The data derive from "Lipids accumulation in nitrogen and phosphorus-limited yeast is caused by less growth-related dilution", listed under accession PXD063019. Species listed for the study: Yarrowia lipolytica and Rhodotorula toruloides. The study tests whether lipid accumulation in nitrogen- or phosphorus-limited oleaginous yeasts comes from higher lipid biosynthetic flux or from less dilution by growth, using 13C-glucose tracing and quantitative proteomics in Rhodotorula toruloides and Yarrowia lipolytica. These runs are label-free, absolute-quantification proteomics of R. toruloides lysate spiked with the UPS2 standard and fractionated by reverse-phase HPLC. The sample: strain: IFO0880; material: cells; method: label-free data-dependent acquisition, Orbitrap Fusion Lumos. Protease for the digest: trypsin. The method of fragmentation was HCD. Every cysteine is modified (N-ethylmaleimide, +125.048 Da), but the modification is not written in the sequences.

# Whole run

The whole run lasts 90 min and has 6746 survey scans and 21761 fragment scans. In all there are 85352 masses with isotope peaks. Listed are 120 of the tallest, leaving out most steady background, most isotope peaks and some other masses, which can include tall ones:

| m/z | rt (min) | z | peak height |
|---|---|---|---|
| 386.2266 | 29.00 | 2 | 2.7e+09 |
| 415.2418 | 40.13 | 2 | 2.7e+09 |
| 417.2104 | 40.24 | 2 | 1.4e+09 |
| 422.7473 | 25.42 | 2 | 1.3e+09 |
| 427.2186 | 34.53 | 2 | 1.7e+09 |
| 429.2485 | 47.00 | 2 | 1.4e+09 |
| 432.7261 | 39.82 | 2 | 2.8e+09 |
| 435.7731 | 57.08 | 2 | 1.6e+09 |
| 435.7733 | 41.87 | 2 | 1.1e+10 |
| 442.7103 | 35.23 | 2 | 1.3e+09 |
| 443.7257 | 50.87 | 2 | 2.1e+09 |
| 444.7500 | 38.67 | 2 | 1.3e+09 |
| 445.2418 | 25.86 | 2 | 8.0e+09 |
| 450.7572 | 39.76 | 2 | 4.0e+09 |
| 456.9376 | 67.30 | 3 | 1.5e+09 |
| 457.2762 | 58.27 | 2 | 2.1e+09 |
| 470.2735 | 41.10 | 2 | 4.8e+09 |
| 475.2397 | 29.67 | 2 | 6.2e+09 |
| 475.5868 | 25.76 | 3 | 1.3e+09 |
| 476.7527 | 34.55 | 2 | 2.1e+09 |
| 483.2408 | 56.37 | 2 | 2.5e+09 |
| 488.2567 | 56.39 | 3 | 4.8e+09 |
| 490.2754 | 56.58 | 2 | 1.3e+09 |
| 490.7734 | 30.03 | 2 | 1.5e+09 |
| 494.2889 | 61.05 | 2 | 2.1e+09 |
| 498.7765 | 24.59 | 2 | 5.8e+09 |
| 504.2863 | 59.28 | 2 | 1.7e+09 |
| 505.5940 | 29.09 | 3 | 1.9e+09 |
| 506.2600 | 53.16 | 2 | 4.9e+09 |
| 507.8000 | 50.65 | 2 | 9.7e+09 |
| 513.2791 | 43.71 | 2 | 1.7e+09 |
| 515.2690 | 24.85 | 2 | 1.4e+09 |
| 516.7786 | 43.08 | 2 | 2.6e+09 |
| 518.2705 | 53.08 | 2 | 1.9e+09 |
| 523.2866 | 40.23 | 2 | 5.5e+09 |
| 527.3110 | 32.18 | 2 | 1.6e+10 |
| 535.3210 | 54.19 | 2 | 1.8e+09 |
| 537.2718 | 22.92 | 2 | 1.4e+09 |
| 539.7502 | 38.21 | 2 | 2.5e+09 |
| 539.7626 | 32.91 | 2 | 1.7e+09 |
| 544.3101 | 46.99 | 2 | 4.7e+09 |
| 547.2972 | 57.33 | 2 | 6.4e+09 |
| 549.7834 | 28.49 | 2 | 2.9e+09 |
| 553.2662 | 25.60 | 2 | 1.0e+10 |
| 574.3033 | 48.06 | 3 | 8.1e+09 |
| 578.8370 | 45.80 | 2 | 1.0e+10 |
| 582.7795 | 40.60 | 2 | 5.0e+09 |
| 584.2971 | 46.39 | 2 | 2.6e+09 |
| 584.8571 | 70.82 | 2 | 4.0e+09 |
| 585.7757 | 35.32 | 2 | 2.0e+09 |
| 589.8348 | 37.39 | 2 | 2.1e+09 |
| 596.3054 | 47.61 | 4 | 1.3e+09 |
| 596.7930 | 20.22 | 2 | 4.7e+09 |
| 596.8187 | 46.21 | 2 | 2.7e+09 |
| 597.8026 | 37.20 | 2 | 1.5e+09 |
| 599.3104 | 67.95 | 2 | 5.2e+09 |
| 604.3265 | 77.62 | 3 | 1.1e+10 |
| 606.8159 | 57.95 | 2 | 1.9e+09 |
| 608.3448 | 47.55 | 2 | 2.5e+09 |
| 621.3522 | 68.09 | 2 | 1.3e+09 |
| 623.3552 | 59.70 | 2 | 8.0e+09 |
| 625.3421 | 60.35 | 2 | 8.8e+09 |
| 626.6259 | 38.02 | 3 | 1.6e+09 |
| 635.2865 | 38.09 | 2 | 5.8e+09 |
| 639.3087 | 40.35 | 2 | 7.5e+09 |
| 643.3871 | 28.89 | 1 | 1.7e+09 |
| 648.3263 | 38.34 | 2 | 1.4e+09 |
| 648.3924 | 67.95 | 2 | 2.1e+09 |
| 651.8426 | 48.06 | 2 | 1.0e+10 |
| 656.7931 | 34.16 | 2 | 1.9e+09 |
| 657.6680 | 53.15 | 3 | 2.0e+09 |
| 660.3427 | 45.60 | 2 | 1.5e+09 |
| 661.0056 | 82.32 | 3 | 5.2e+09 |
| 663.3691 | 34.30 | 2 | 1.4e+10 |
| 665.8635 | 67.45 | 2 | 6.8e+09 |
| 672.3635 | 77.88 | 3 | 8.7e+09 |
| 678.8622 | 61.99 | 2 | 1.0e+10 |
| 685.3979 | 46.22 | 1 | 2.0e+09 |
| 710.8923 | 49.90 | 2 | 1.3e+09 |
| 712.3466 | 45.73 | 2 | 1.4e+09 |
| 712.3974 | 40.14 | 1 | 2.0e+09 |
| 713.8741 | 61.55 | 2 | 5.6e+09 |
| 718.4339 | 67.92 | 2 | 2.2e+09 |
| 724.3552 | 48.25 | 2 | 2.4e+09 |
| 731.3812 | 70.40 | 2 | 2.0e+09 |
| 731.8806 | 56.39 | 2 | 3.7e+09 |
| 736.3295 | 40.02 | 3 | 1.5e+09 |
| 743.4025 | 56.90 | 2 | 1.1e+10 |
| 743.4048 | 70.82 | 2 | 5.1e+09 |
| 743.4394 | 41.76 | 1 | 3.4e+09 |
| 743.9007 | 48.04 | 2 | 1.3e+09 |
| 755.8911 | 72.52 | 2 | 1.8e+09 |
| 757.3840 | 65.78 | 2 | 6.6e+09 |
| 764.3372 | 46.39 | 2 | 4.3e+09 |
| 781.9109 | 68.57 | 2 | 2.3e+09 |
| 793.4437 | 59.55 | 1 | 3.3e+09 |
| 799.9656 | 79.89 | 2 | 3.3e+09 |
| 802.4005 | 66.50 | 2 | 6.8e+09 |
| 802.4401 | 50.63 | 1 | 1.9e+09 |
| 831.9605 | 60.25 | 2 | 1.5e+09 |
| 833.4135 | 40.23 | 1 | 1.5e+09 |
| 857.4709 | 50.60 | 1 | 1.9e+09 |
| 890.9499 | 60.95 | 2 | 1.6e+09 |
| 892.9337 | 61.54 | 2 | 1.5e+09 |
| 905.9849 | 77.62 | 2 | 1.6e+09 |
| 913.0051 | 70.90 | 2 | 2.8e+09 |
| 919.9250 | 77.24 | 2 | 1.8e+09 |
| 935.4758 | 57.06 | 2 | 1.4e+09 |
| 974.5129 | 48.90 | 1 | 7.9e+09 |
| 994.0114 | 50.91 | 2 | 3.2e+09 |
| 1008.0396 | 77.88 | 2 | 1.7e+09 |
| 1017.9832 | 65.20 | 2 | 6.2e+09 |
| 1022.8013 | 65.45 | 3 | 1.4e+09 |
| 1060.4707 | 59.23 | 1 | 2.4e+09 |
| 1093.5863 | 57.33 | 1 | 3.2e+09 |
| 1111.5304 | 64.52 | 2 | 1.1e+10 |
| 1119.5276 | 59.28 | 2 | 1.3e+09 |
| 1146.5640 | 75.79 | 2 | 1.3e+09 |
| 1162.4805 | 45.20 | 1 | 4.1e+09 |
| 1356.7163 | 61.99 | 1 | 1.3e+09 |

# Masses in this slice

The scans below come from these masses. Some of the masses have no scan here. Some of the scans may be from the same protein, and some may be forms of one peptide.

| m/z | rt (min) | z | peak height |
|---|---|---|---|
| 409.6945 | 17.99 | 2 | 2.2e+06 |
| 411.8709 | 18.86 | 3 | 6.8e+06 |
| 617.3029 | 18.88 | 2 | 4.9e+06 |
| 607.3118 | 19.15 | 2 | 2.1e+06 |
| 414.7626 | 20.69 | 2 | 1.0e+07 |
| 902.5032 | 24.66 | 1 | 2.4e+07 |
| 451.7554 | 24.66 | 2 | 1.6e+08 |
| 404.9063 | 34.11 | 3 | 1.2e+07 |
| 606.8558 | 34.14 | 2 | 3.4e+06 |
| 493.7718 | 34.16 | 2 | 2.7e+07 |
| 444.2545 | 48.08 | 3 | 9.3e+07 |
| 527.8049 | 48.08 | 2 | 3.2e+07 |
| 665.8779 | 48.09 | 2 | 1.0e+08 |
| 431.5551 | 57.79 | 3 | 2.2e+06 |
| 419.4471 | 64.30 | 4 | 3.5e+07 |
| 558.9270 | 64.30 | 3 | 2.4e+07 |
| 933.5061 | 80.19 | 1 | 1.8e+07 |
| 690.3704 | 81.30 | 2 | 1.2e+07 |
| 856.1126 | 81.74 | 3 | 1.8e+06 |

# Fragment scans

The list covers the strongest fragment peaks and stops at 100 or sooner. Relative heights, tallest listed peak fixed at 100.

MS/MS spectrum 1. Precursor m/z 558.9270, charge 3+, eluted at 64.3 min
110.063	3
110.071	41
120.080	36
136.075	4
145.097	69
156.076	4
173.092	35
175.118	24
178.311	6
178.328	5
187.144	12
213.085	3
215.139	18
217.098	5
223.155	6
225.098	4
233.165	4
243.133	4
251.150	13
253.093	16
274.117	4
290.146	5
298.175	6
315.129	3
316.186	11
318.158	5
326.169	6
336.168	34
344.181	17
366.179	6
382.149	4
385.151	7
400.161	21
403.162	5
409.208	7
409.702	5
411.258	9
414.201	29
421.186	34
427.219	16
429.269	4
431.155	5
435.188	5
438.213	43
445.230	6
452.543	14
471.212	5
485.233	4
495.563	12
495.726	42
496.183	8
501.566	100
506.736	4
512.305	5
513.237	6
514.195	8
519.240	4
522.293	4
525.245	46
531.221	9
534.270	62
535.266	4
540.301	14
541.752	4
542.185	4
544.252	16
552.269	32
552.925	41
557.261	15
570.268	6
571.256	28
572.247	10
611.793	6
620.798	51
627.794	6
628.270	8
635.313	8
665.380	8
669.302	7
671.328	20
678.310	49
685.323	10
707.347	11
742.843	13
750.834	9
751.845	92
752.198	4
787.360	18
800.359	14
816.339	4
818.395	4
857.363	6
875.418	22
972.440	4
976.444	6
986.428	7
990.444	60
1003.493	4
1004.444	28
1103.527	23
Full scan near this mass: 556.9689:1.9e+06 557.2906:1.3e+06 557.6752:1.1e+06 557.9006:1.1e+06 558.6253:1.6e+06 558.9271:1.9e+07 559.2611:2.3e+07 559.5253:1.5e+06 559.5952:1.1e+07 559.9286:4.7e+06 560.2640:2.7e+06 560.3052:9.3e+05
Sequences that fit: {"TAFDHLN[+0.9840]GFHLMDR": "secure, 99%"}
Source protein: RHTO0S07e05644g1_1 (RHTO0S_07e05644g, A0A061B7Q9)
Marked peaks:
175.118 → y1 +R
290.146 → y2 +D
421.186 → y3 +M
534.270 → y4 +L
671.328 → y5 +H
336.168 → y5^2+
818.395 → y6 +F
409.702 → y6^2+
875.418 → y7 +G
438.213 → y7^2+
990.444 → y8 +N[+0.9840]
495.726 → y8^2+
1103.527 → y9 +L
552.269 → y9^2+
620.798 → y10^2+ +H
678.310 → y11^2+ +D
452.543 → y11^3+
751.845 → y12^2+ +F
501.566 → y12^3+
787.360 → y13^2+ +A
525.245 → y13^3+
173.092 → b2 +TA
435.188 → b4 +FD
572.247 → b5 +H
685.323 → b6 +L
800.359 → b7 +N[+0.9840]
1004.444 → b9 +GF
571.256 → b10^2+ +H
627.794 → b11^2+ +L
750.834 → b13^2+ +MD
972.440 → y8-18
611.793 → y10-18^2+
669.302 → y11-18^2+
742.843 → y12-18^2+
986.428 → b9-18
145.097 → a2
544.252 → a5
552.925 → p-18^3+
223.155 → int HL-28
225.098 → int DH-28
251.150 → int HL
253.093 → int DH
366.179 → int DHL
400.161 → int FDH
110.071 → H immonium
120.080 → F immonium

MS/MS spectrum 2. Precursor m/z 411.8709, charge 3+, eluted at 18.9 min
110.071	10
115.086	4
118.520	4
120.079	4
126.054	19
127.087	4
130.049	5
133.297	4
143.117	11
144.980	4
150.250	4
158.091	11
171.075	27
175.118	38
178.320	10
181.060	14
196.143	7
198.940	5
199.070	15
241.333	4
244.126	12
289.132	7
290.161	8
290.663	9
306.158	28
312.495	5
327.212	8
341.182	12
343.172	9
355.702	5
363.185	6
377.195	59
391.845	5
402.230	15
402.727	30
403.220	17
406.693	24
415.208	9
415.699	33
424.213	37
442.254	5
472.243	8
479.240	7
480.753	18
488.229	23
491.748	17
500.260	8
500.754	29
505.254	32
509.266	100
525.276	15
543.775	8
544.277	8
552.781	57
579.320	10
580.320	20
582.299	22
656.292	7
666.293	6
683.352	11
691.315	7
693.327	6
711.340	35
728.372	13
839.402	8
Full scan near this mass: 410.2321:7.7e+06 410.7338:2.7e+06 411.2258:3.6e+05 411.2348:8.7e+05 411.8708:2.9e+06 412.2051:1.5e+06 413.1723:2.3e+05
Sequences that fit: {"ESGLRGEQAMR": "secure, 99%"}
Source protein: Ubiquinone biosynthesis protein coq9 (Rt10032_c03g1659, A0A511KBC8)
Marked peaks:
175.118 → y1 +R
306.158 → y2 +M
377.195 → y3 +A
505.254 → y4 +Q
691.315 → y6 +GE
424.213 → y7^2+ +R
480.753 → y8^2+ +L
509.266 → y9^2+ +G
552.781 → y10^2+ +S
158.091 → y1-17
289.132 → y2-17
488.229 → y4-17
415.208 → y7-18^2+
415.699 → y7-17^2+
472.243 → y8-17^2+
500.260 → y9-18^2+
500.754 → y9-17^2+
543.775 → y10-18^2+
199.070 → b2-18
525.276 → b5-18
582.299 → b6-18
711.340 → b7-18
839.402 → b8-18
327.212 → int GLR
343.172 → int RGE
544.277 → y10-18^2+ 13C

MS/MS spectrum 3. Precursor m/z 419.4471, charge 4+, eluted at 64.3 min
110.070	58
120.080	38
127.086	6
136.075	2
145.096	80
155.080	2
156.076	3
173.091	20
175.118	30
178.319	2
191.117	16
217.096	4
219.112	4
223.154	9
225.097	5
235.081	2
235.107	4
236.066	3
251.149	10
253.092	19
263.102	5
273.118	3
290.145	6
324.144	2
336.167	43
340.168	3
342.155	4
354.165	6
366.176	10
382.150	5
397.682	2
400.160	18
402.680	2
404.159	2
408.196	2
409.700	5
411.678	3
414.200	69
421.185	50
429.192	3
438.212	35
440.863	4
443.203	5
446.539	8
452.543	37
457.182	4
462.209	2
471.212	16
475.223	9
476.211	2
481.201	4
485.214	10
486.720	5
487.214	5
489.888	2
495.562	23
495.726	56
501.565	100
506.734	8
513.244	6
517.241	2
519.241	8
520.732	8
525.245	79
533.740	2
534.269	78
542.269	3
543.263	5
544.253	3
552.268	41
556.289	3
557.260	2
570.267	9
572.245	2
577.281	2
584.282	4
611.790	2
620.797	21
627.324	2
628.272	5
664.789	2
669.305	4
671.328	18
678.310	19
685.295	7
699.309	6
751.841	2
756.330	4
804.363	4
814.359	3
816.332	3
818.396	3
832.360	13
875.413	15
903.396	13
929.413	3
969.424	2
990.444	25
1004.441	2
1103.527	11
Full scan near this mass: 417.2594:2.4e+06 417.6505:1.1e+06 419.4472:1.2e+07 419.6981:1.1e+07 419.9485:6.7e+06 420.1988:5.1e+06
The same neutral mass as scan 1, in a different charge state and at about the same time. Shared peaks include that scan's y9, y9^2+, y10^2+, y11^2+, y11^3+, y12^2+, y12^3+ and y13^3+.
Sequences that fit: {"TAFDHLN[+0.9840]GFHLMDR": "secure, 99%"}
Source protein: RHTO0S07e05644g1_1 (RHTO0S_07e05644g, A0A061B7Q9)
Marked peaks:
175.118 → y1 +R
290.145 → y2 +D
421.185 → y3 +M
534.269 → y4 +L
671.328 → y5 +H
336.167 → y5^2+
818.396 → y6 +F
409.700 → y6^2+
875.413 → y7 +G
438.212 → y7^2+
990.444 → y8 +N[+0.9840]
495.726 → y8^2+
1103.527 → y9 +L
552.268 → y9^2+
620.797 → y10^2+ +H
414.200 → y10^3+
678.310 → y11^2+ +D
452.543 → y11^3+
751.841 → y12^2+ +F
501.565 → y12^3+
525.245 → y13^3+ +A
173.091 → b2 +TA
572.245 → b5 +FDH
429.192 → b8^2+ +LN[+0.9840]G
1004.441 → b9 +F
273.118 → y2-17
404.159 → y3-17
517.241 → y4-17
486.720 → y8-18^2+
487.214 → y8-17^2+
543.263 → y9-18^2+
611.790 → y10-18^2+
669.305 → y11-18^2+
155.080 → b2-18
145.096 → a2
544.253 → a5
191.117 → int AF-28
219.112 → int AF
223.154 → int HL-28
225.097 → int DH-28
235.107 → int FD-28
251.149 → int HL
253.092 → int DH
263.102 → int FD
342.155 → int GFH
366.176 → int DHL
400.160 → int FDH
457.182 → int N[+0.9840]GFH
481.201 → int DHLN[+0.9840]
513.244 → int FDHL
110.070 → H immonium
120.080 → F immonium

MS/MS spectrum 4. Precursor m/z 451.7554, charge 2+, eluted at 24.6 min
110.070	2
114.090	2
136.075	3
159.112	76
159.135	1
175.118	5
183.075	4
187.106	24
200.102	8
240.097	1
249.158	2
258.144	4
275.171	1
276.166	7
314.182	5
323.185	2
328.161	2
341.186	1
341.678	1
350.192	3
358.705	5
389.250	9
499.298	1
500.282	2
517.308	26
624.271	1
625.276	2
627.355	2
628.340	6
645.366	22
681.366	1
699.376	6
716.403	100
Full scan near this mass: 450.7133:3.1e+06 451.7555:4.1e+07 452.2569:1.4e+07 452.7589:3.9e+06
Sequences that fit: {"SVAQQLTR": "secure, 99%"}
Source protein: Ubiquinone biosynthesis protein coq9 (Rt10032_c03g1659, A0A511KBC8)
Marked peaks:
175.118 → y1 +R
276.166 → y2 +T
389.250 → y3 +L
517.308 → y4 +Q
645.366 → y5 +Q
323.185 → y5^2+
716.403 → y6 +A
358.705 → y6^2+
187.106 → b2 +SV
258.144 → b3 +A
499.298 → y4-18
500.282 → y4-17
628.340 → y5-17
314.182 → y5-18^2+
699.376 → y6-17
350.192 → y6-17^2+
159.112 → a2
200.102 → int AQ
328.161 → int AQQ

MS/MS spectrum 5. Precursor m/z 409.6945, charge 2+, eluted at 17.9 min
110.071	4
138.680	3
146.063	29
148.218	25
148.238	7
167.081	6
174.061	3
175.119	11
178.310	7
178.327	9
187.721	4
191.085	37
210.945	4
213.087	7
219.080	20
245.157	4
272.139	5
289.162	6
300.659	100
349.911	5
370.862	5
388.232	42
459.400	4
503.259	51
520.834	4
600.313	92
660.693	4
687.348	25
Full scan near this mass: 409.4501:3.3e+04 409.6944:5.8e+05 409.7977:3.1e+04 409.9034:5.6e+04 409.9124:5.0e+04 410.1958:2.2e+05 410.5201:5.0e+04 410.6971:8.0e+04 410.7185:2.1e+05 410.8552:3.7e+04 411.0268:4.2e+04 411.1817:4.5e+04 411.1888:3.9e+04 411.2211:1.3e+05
Sequences that fit: {"MSPDVNR": "secure, 99%"}
Source protein: RHTO0S07e05644g1_1 (RHTO0S_07e05644g, A0A061B7Q9)
Marked peaks:
175.119 → y1 +R
289.162 → y2 +N
388.232 → y3 +V
503.259 → y4 +D
600.313 → y5 +P
300.659 → y5^2+
687.348 → y6 +S
219.080 → b2 +MS
272.139 → y2-17
191.085 → a2
213.087 → int PD

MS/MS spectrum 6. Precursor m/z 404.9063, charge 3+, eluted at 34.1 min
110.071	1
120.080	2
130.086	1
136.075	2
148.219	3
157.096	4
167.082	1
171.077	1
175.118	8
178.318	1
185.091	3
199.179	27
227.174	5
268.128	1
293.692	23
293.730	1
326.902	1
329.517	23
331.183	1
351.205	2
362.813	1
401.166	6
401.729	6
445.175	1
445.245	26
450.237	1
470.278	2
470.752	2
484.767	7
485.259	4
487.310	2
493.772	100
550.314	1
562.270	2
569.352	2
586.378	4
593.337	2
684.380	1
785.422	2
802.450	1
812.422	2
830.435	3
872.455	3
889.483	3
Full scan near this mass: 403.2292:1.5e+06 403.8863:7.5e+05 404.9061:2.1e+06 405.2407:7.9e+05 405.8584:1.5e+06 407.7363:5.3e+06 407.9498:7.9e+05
Sequences that fit: {"IIPSTDVGVRR": "secure, 99%"}
Source protein: Putative glycerol-3-phosphate O-acyltransferase (FGENESH: predicted gene_7.308, A0A0K3CHG4)
Marked peaks:
175.118 → y1 +R
487.310 → y4 +GVR
586.378 → y5 +V
293.692 → y5^2+
351.205 → y6^2+ +D
802.450 → y7 +T
401.729 → y7^2+
889.483 → y8 +S
445.245 → y8^2+
493.772 → y9^2+ +P
329.517 → y9^3+
550.314 → y10^2+ +I
227.174 → b2 +II
470.278 → y4-17
569.352 → y5-17
684.380 → y6-17
785.422 → y7-17
872.455 → y8-17
484.767 → y9-18^2+
485.259 → y9-17^2+
199.179 → a2
157.096 → int VG
167.082 → int PS-18
185.091 → int PS
401.166 → int PSTD

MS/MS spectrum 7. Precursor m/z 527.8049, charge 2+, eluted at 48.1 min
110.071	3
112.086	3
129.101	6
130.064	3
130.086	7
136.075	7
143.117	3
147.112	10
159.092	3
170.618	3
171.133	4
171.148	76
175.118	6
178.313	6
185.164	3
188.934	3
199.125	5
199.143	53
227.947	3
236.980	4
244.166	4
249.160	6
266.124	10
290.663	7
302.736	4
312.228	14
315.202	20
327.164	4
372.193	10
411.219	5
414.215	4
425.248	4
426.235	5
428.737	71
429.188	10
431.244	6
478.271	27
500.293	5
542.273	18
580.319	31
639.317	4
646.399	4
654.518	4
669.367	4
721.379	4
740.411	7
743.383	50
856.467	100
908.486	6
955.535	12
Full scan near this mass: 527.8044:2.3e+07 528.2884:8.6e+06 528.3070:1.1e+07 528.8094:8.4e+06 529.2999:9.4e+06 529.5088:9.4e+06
Sequences that fit: {"VVLYHQPAK": "secure, 99%"}
Source protein: RHTO0S07e05644g1_1 (RHTO0S_07e05644g, A0A061B7Q9)
Marked peaks:
147.112 → y1 +K
315.202 → y3 +PA
580.319 → y5 +HQ
290.663 → y5^2+
743.383 → y6 +Y
372.193 → y6^2+
856.467 → y7 +L
428.737 → y7^2+
955.535 → y8 +V
478.271 → y8^2+
199.143 → b2 +VV
312.228 → b3 +L
740.411 → b6 +YHQ
129.101 → y1-18
130.086 → y1-17
425.248 → y4-18
426.235 → y4-17
171.148 → a2
266.124 → int HQ
414.215 → int LYH
429.188 → int YHQ
542.273 → int LYHQ
110.071 → H immonium
136.075 → Y immonium

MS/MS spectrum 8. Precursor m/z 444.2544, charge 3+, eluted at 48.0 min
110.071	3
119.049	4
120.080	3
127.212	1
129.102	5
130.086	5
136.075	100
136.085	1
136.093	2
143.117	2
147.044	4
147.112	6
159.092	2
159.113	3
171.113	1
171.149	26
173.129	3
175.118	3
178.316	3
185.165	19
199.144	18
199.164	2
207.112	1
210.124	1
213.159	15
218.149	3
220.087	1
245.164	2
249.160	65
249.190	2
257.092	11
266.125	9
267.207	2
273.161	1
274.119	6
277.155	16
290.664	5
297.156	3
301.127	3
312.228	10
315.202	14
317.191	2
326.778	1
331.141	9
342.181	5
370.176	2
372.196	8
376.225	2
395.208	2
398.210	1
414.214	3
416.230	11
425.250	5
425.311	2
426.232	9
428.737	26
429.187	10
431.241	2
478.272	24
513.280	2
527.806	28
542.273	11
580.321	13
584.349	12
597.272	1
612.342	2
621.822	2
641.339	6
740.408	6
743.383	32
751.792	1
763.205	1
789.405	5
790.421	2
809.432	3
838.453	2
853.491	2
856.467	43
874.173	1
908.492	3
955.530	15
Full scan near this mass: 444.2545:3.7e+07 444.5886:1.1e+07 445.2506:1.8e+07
Against scan 7, this peptide measures about 276.15 Da heavier. The two peak together, so the shorter may have broken off the longer in the ion source. Recurring here: scan 7's y5, y5^2+, y6, y6^2+, y7, y7^2+, y8 and y8^2+.
Sequences that fit: {"YLVVLYHQPAK": "secure, 99%"}
Source protein: RHTO0S07e05644g1_1 (RHTO0S_07e05644g, A0A061B7Q9)
Marked peaks:
147.112 → y1 +K
218.149 → y2 +A
315.202 → y3 +P
580.321 → y5 +HQ
290.664 → y5^2+
743.383 → y6 +Y
372.196 → y6^2+
856.467 → y7 +L
428.737 → y7^2+
955.530 → y8 +V
478.272 → y8^2+
527.806 → y9^2+ +V
584.349 → y10^2+ +L
277.155 → b2 +YL
376.225 → b3 +V
129.102 → y1-18
130.086 → y1-17
425.250 → y4-18
426.232 → y4-17
249.160 → a2
171.149 → int VV-28
185.165 → int LV-28
199.144 → int VV
213.159 → int LV
266.125 → int HQ
297.156 → int QPA
301.127 → int YH
312.228 → int LVV
414.214 → int LYH
425.311 → int LVVL
429.187 → int YHQ
513.280 → int VLYH
542.273 → int LYHQ
110.071 → H immonium
136.075 → Y immonium

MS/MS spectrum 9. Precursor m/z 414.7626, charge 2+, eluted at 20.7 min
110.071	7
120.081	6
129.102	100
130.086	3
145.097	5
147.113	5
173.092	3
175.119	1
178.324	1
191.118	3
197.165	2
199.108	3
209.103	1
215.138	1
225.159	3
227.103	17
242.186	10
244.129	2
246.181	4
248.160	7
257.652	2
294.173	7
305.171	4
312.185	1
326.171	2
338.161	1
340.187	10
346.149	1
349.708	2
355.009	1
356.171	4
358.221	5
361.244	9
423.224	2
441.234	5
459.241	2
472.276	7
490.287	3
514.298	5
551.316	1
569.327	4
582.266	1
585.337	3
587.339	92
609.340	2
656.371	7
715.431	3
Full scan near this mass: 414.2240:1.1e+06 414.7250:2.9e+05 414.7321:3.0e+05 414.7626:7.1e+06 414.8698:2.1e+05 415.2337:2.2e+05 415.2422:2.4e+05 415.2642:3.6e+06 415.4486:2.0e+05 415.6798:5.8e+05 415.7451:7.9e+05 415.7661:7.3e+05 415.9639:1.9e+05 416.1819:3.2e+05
Sequences that fit: {"LKPEITK": "probable, 95%"}
Source protein: 3-dehydrosphinganine reductase (FGENESH: predicted gene_11.255, A0A0K3CLT1)
Marked peaks:
147.113 → y1 +K
248.160 → y2 +T
361.244 → y3 +I
490.287 → y4 +E
587.339 → y5 +P
294.173 → y5^2+
715.431 → y6 +K
358.221 → y6^2+
242.186 → b2 +LK
129.102 → y1-18
130.086 → y1-17
472.276 → y4-18
569.327 → y5-18
349.708 → y6-17^2+
225.159 → b2-17
199.108 → int PE-28
215.138 → int IT
227.103 → int PE
340.187 → int PEI
441.234 → int PEIT

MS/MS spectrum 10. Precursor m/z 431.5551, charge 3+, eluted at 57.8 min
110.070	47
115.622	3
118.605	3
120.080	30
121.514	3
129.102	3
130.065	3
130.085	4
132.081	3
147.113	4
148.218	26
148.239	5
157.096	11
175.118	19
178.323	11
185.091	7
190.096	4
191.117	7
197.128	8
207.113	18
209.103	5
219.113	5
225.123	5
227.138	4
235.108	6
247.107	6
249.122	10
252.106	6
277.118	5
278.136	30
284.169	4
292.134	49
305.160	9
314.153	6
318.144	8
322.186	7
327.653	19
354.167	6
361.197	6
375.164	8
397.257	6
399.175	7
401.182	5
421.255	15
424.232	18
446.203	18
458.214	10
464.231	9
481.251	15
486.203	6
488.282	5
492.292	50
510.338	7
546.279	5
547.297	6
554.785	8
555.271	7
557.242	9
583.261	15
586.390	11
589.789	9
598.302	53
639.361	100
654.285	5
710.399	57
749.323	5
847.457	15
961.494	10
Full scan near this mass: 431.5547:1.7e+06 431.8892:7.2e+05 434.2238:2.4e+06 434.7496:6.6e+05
Sequences that fit: {"PSFNHAFAVFR": "secure, 99%"}
Source protein: SET domain-containing protein (AAT19DRAFT_13616, A0A2T0AC28)
Marked peaks:
175.118 → y1 +R
322.186 → y2 +F
421.255 → y3 +V
492.292 → y4 +A
639.361 → y5 +F
710.399 → y6 +A
847.457 → y7 +H
424.232 → y7^2+
961.494 → y8 +N
481.251 → y8^2+
554.785 → y9^2+ +F
598.302 → y10^2+ +S
185.091 → b2 +PS
446.203 → b4 +FN
583.261 → b5 +H
292.134 → b5^2+
327.653 → b6^2+ +A
401.182 → b7^2+ +F
305.160 → y2-17
546.279 → y9-17^2+
589.789 → y10-17^2+
314.153 → b3-18
157.096 → a2
191.117 → int AF-28
207.113 → int SF-28
209.103 → int HA
219.113 → int AF
235.108 → int SF
252.106 → int NH
399.175 → int FNH
110.070 → H immonium
120.080 → F immonium

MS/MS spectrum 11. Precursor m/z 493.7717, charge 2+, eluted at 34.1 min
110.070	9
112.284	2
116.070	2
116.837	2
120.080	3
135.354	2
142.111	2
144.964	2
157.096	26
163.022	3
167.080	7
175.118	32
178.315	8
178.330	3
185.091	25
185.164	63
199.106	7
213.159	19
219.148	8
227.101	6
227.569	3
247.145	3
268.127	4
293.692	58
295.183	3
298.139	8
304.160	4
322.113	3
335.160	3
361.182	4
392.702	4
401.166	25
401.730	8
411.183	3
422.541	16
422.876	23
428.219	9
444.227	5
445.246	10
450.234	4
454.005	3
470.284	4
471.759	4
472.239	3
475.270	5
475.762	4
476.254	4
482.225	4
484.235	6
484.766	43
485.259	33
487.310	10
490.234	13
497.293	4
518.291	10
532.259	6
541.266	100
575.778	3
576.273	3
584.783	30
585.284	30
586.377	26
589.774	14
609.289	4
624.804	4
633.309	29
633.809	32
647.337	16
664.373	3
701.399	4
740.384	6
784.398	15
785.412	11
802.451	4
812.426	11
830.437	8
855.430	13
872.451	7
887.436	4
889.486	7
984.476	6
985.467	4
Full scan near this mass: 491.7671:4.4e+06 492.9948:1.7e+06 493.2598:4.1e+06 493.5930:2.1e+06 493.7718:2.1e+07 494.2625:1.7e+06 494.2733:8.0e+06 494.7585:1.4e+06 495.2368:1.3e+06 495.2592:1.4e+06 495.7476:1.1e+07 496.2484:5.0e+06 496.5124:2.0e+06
Compared with scan 6, this peptide measures about 226.17 Da lighter. Recurring here: that scan's y1, y4, y5, y5^2+, y7, y7^2+, y8 and y8^2+.
Sequences that fit: {"PSTDVGVRR": "secure, 99%"}
Source protein: Putative glycerol-3-phosphate O-acyltransferase (FGENESH: predicted gene_7.308, A0A0K3CHG4)
Marked peaks:
175.118 → y1 +R
487.310 → y4 +GVR
586.377 → y5 +V
293.692 → y5^2+
701.399 → y6 +D
802.451 → y7 +T
401.730 → y7^2+
889.486 → y8 +S
445.246 → y8^2+
185.091 → b2 +PS
401.166 → b4 +TD
812.426 → b8
470.284 → y4-17
872.451 → y8-17
167.080 → b2-18
268.127 → b3-18
482.225 → b5-18
157.096 → a2
484.766 → p-18^2+
485.259 → p-17^2+

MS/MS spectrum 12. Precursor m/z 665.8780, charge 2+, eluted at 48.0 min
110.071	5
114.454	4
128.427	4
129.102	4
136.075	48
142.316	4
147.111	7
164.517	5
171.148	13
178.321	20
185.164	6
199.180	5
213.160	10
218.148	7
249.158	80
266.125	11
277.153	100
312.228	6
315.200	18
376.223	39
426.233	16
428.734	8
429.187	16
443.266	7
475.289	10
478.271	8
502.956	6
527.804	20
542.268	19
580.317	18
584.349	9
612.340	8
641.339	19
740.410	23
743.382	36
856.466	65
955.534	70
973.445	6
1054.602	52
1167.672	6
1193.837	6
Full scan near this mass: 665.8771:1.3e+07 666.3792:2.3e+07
Same neutral mass as scan 8, at another charge and at about the same time. Shared peaks include scan 8's y5, y6, y7, y7^2+, y8, y8^2+, y9^2+ and y10^2+.
Sequences that fit: {"YLVVLYHQPAK": "secure, 99%"}
Source protein: RHTO0S07e05644g1_1 (RHTO0S_07e05644g, A0A061B7Q9)
Marked peaks:
147.111 → y1 +K
218.148 → y2 +A
315.200 → y3 +P
443.266 → y4 +Q
580.317 → y5 +H
743.382 → y6 +Y
856.466 → y7 +L
428.734 → y7^2+
955.534 → y8 +V
478.271 → y8^2+
1054.602 → y9 +V
527.804 → y9^2+
1167.672 → y10 +L
584.349 → y10^2+
277.153 → b2 +YL
376.223 → b3 +V
475.289 → b4 +V
129.102 → y1-18
426.233 → y4-17
249.158 → a2
185.164 → int LV-28
213.160 → int LV
266.125 → int HQ
312.228 → int LVV
429.187 → int YHQ
542.268 → int LYHQ
110.071 → H immonium
136.075 → Y immonium

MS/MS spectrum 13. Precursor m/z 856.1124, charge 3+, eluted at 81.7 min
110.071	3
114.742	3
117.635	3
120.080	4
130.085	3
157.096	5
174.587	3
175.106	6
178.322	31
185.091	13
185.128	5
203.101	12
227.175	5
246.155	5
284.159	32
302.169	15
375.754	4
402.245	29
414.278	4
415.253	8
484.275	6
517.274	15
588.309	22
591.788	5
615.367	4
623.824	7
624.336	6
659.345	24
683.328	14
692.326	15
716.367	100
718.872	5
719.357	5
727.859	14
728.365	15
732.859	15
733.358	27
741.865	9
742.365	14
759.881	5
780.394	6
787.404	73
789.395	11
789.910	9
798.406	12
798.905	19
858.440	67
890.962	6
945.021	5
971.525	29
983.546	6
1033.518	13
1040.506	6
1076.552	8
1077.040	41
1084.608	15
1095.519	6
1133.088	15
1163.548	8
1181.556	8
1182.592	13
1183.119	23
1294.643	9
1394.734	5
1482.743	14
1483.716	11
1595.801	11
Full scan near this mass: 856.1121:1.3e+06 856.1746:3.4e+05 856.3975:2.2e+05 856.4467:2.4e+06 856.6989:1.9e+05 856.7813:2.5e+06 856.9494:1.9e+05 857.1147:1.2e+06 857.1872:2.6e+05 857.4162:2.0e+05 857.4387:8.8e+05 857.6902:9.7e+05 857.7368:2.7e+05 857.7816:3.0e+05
Sequences that fit: {"TTVLSLDW[+31.9898]HPNSVLLAAGAADGVAR": "probable, 85%"}
Source protein: Arp2/3 complex 41 kDa subunit (FGENESH: predicted gene_9.116, A0A0K3CGT4)
Marked peaks:
246.155 → y2 +AR
402.245 → y4 +GV
517.274 → y5 +D
588.309 → y6 +A
659.345 → y7 +A
716.367 → y8 +G
787.404 → y9 +A
858.440 → y10 +A
971.525 → y11 +L
1084.608 → y12 +L
1076.552 → y21^2+
1133.088 → y22^2+ +L
203.101 → b2 +TT
302.169 → b3 +V
415.253 → b4 +L
615.367 → b6 +SL
1182.592 → b10
591.788 → b10^2+
692.326 → b12^2+ +NS
1482.743 → b13 +V
741.865 → b13^2+
1595.801 → b14 +L
798.406 → b14^2+
185.091 → b2-18
284.159 → b3-18
484.275 → b5-18
683.328 → b12-18^2+
732.859 → b13-18^2+
733.358 → b13-17^2+
789.395 → b14-18^2+
175.106 → a2
157.096 → int GV
185.128 → int LA
227.175 → int LL
110.071 → H immonium
742.365 → b13^2+ 13C
798.905 → b14^2+ 13C

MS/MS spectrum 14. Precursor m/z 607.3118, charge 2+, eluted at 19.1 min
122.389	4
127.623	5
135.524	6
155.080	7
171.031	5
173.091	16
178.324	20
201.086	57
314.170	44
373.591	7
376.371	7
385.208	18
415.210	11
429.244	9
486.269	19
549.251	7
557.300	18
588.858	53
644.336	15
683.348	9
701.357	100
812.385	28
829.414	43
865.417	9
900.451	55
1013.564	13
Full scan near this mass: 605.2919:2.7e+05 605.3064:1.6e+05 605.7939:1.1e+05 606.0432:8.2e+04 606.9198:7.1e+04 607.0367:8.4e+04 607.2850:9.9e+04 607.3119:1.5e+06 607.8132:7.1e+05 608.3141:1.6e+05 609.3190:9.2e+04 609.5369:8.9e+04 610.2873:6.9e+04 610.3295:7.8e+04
Sequences that fit: {"AELAQGSAGPNAK": "secure, 99%"}
Source protein: BY PROTMAP: gi|342319741|gb|EGU11688.1| Proteophosphoglycan ppg4 [Rhodotorula glutinis ATCC 204091] (FGENESH: predicted gene_6.438, A0A0K3CGH8)
Marked peaks:
429.244 → y4
486.269 → y5 +G
557.300 → y6 +A
644.336 → y7 +S
701.357 → y8 +G
829.414 → y9 +Q
415.210 → y9^2+
900.451 → y10 +A
201.086 → b2 +AE
314.170 → b3 +L
385.208 → b4 +A
683.348 → y8-18
812.385 → y9-17
173.091 → a2
155.080 → int GP

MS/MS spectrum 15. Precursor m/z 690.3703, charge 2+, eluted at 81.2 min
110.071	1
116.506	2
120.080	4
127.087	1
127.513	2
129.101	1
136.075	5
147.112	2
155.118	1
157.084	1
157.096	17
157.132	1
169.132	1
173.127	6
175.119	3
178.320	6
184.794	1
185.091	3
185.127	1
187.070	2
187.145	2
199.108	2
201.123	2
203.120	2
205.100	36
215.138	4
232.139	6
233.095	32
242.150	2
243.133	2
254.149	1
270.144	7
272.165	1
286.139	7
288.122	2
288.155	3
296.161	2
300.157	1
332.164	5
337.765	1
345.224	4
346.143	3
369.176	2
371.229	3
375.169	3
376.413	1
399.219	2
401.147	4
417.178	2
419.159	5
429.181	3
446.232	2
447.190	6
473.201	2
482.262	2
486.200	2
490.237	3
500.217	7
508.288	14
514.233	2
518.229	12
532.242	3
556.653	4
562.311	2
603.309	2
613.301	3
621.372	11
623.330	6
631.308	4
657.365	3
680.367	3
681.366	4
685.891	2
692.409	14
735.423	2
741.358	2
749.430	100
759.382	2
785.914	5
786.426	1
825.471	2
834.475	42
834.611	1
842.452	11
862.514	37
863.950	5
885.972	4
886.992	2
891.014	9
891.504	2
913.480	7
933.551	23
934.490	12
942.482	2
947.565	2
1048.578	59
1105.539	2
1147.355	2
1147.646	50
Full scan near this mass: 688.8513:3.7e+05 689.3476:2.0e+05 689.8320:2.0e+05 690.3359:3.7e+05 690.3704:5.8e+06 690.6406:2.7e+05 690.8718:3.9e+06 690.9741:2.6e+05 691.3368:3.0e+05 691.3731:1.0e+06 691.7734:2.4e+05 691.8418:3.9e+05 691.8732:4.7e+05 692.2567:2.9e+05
Sequences that fit: {"TMVDAIGALYLGR": "secure, 99%"}
Source protein: BY PROTMAP: gi|342319741|gb|EGU11688.1| Proteophosphoglycan ppg4 [Rhodotorula glutinis ATCC 204091] (FGENESH: predicted gene_6.438, A0A0K3CGH8)
Marked peaks:
175.119 → y1 +R
232.139 → y2 +G
345.224 → y3 +L
508.288 → y4 +Y
621.372 → y5 +L
692.409 → y6 +A
749.430 → y7 +G
862.514 → y8 +I
933.551 → y9 +A
1048.578 → y10 +D
1147.646 → y11 +V
233.095 → b2 +TM
332.164 → b3 +V
447.190 → b4 +D
518.229 → b5 +A
631.308 → b6 +I
429.181 → b4-18
500.217 → b5-18
613.301 → b6-18
741.358 → b8-18
205.100 → a2
681.366 → p-18^2+
157.132 → int AI-28
185.127 → int AI
187.070 → int DA
242.150 → int AIG
286.139 → int VDA
300.157 → int DAI
346.143 → int MVD
417.178 → int MVDA
136.075 → Y immonium

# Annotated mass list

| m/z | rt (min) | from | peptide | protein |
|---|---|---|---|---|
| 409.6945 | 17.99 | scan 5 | MSPDVNR | RHTO0S07e05644g1_1 (A0A061B7Q9) |
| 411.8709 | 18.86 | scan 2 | ESGLRGEQAMR | Ubiquinone biosynthesis protein coq9 (A0A511KBC8) |
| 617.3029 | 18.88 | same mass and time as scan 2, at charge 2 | ESGLRGEQAMR | Ubiquinone biosynthesis protein coq9 (A0A511KBC8) |
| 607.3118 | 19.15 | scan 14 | AELAQGSAGPNAK | BY PROTMAP: gi|342319741|gb|EGU11688.1| Proteophosphoglycan ppg4 [Rhodotorula glutinis ATCC 204091] (A0A0K3CGH8) |
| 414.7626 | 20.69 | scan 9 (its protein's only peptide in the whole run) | LKPEITK | 3-dehydrosphinganine reductase (A0A0K3CLT1) (rests on one peptide) |
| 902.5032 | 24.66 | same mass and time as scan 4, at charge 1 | SVAQQLTR | Ubiquinone biosynthesis protein coq9 (A0A511KBC8) |
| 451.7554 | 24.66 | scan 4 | SVAQQLTR | Ubiquinone biosynthesis protein coq9 (A0A511KBC8) |
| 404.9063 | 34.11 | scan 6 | IIPSTDVGVRR | Putative glycerol-3-phosphate O-acyltransferase (A0A0K3CHG4) |
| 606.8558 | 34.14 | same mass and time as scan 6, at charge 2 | IIPSTDVGVRR | Putative glycerol-3-phosphate O-acyltransferase (A0A0K3CHG4) |
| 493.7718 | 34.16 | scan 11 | PSTDVGVRR | Putative glycerol-3-phosphate O-acyltransferase (A0A0K3CHG4) |
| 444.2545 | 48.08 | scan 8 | YLVVLYHQPAK | RHTO0S07e05644g1_1 (A0A061B7Q9) |
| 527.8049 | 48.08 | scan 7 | VVLYHQPAK | RHTO0S07e05644g1_1 (A0A061B7Q9) |
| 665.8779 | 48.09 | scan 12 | YLVVLYHQPAK | RHTO0S07e05644g1_1 (A0A061B7Q9) |
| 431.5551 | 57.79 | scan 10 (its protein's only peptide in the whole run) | PSFNHAFAVFR | SET domain-containing protein (A0A2T0AC28) (rests on one peptide) |
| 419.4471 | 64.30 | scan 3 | TAFDHLN[+0.9840]GFHLMDR | RHTO0S07e05644g1_1 (A0A061B7Q9) |
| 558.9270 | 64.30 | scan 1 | TAFDHLN[+0.9840]GFHLMDR | RHTO0S07e05644g1_1 (A0A061B7Q9) |
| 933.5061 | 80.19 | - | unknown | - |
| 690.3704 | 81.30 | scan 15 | TMVDAIGALYLGR | BY PROTMAP: gi|342319741|gb|EGU11688.1| Proteophosphoglycan ppg4 [Rhodotorula glutinis ATCC 204091] (A0A0K3CGH8) |
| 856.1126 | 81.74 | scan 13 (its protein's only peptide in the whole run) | TTVLSLDW[+31.9898]HPNSVLLAAGAADGVAR | Arp2/3 complex 41 kDa subunit (A0A0K3CGT4) (rests on one peptide) |

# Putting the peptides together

- Scans 1, 3, 5, 7, 8 and 12: 4 peptides of RHTO0S07e05644g1_1 (RHTO0S_07e05644g, A0A061B7Q9). These scans cover residues 101-107 and 160-184 of its 210 residues.
- Scans 2 and 4: 2 peptides of Ubiquinone biosynthesis protein coq9 (Rt10032_c03g1659, A0A511KBC8). These scans cover residues 6-13 and 124-134 of its 280 residues.
- Scans 6 and 11: 2 peptides of Putative glycerol-3-phosphate O-acyltransferase (FGENESH: predicted gene_7.308, A0A0K3CHG4). These scans cover residues 741-751 of its 906 residues.
- Scans 14 and 15: 2 peptides of BY PROTMAP: gi|342319741|gb|EGU11688.1| Proteophosphoglycan ppg4 [Rhodotorula glutinis ATCC 204091] (FGENESH: predicted gene_6.438, A0A0K3CGH8). These scans cover residues 86-98 and 377-389 of its 548 residues.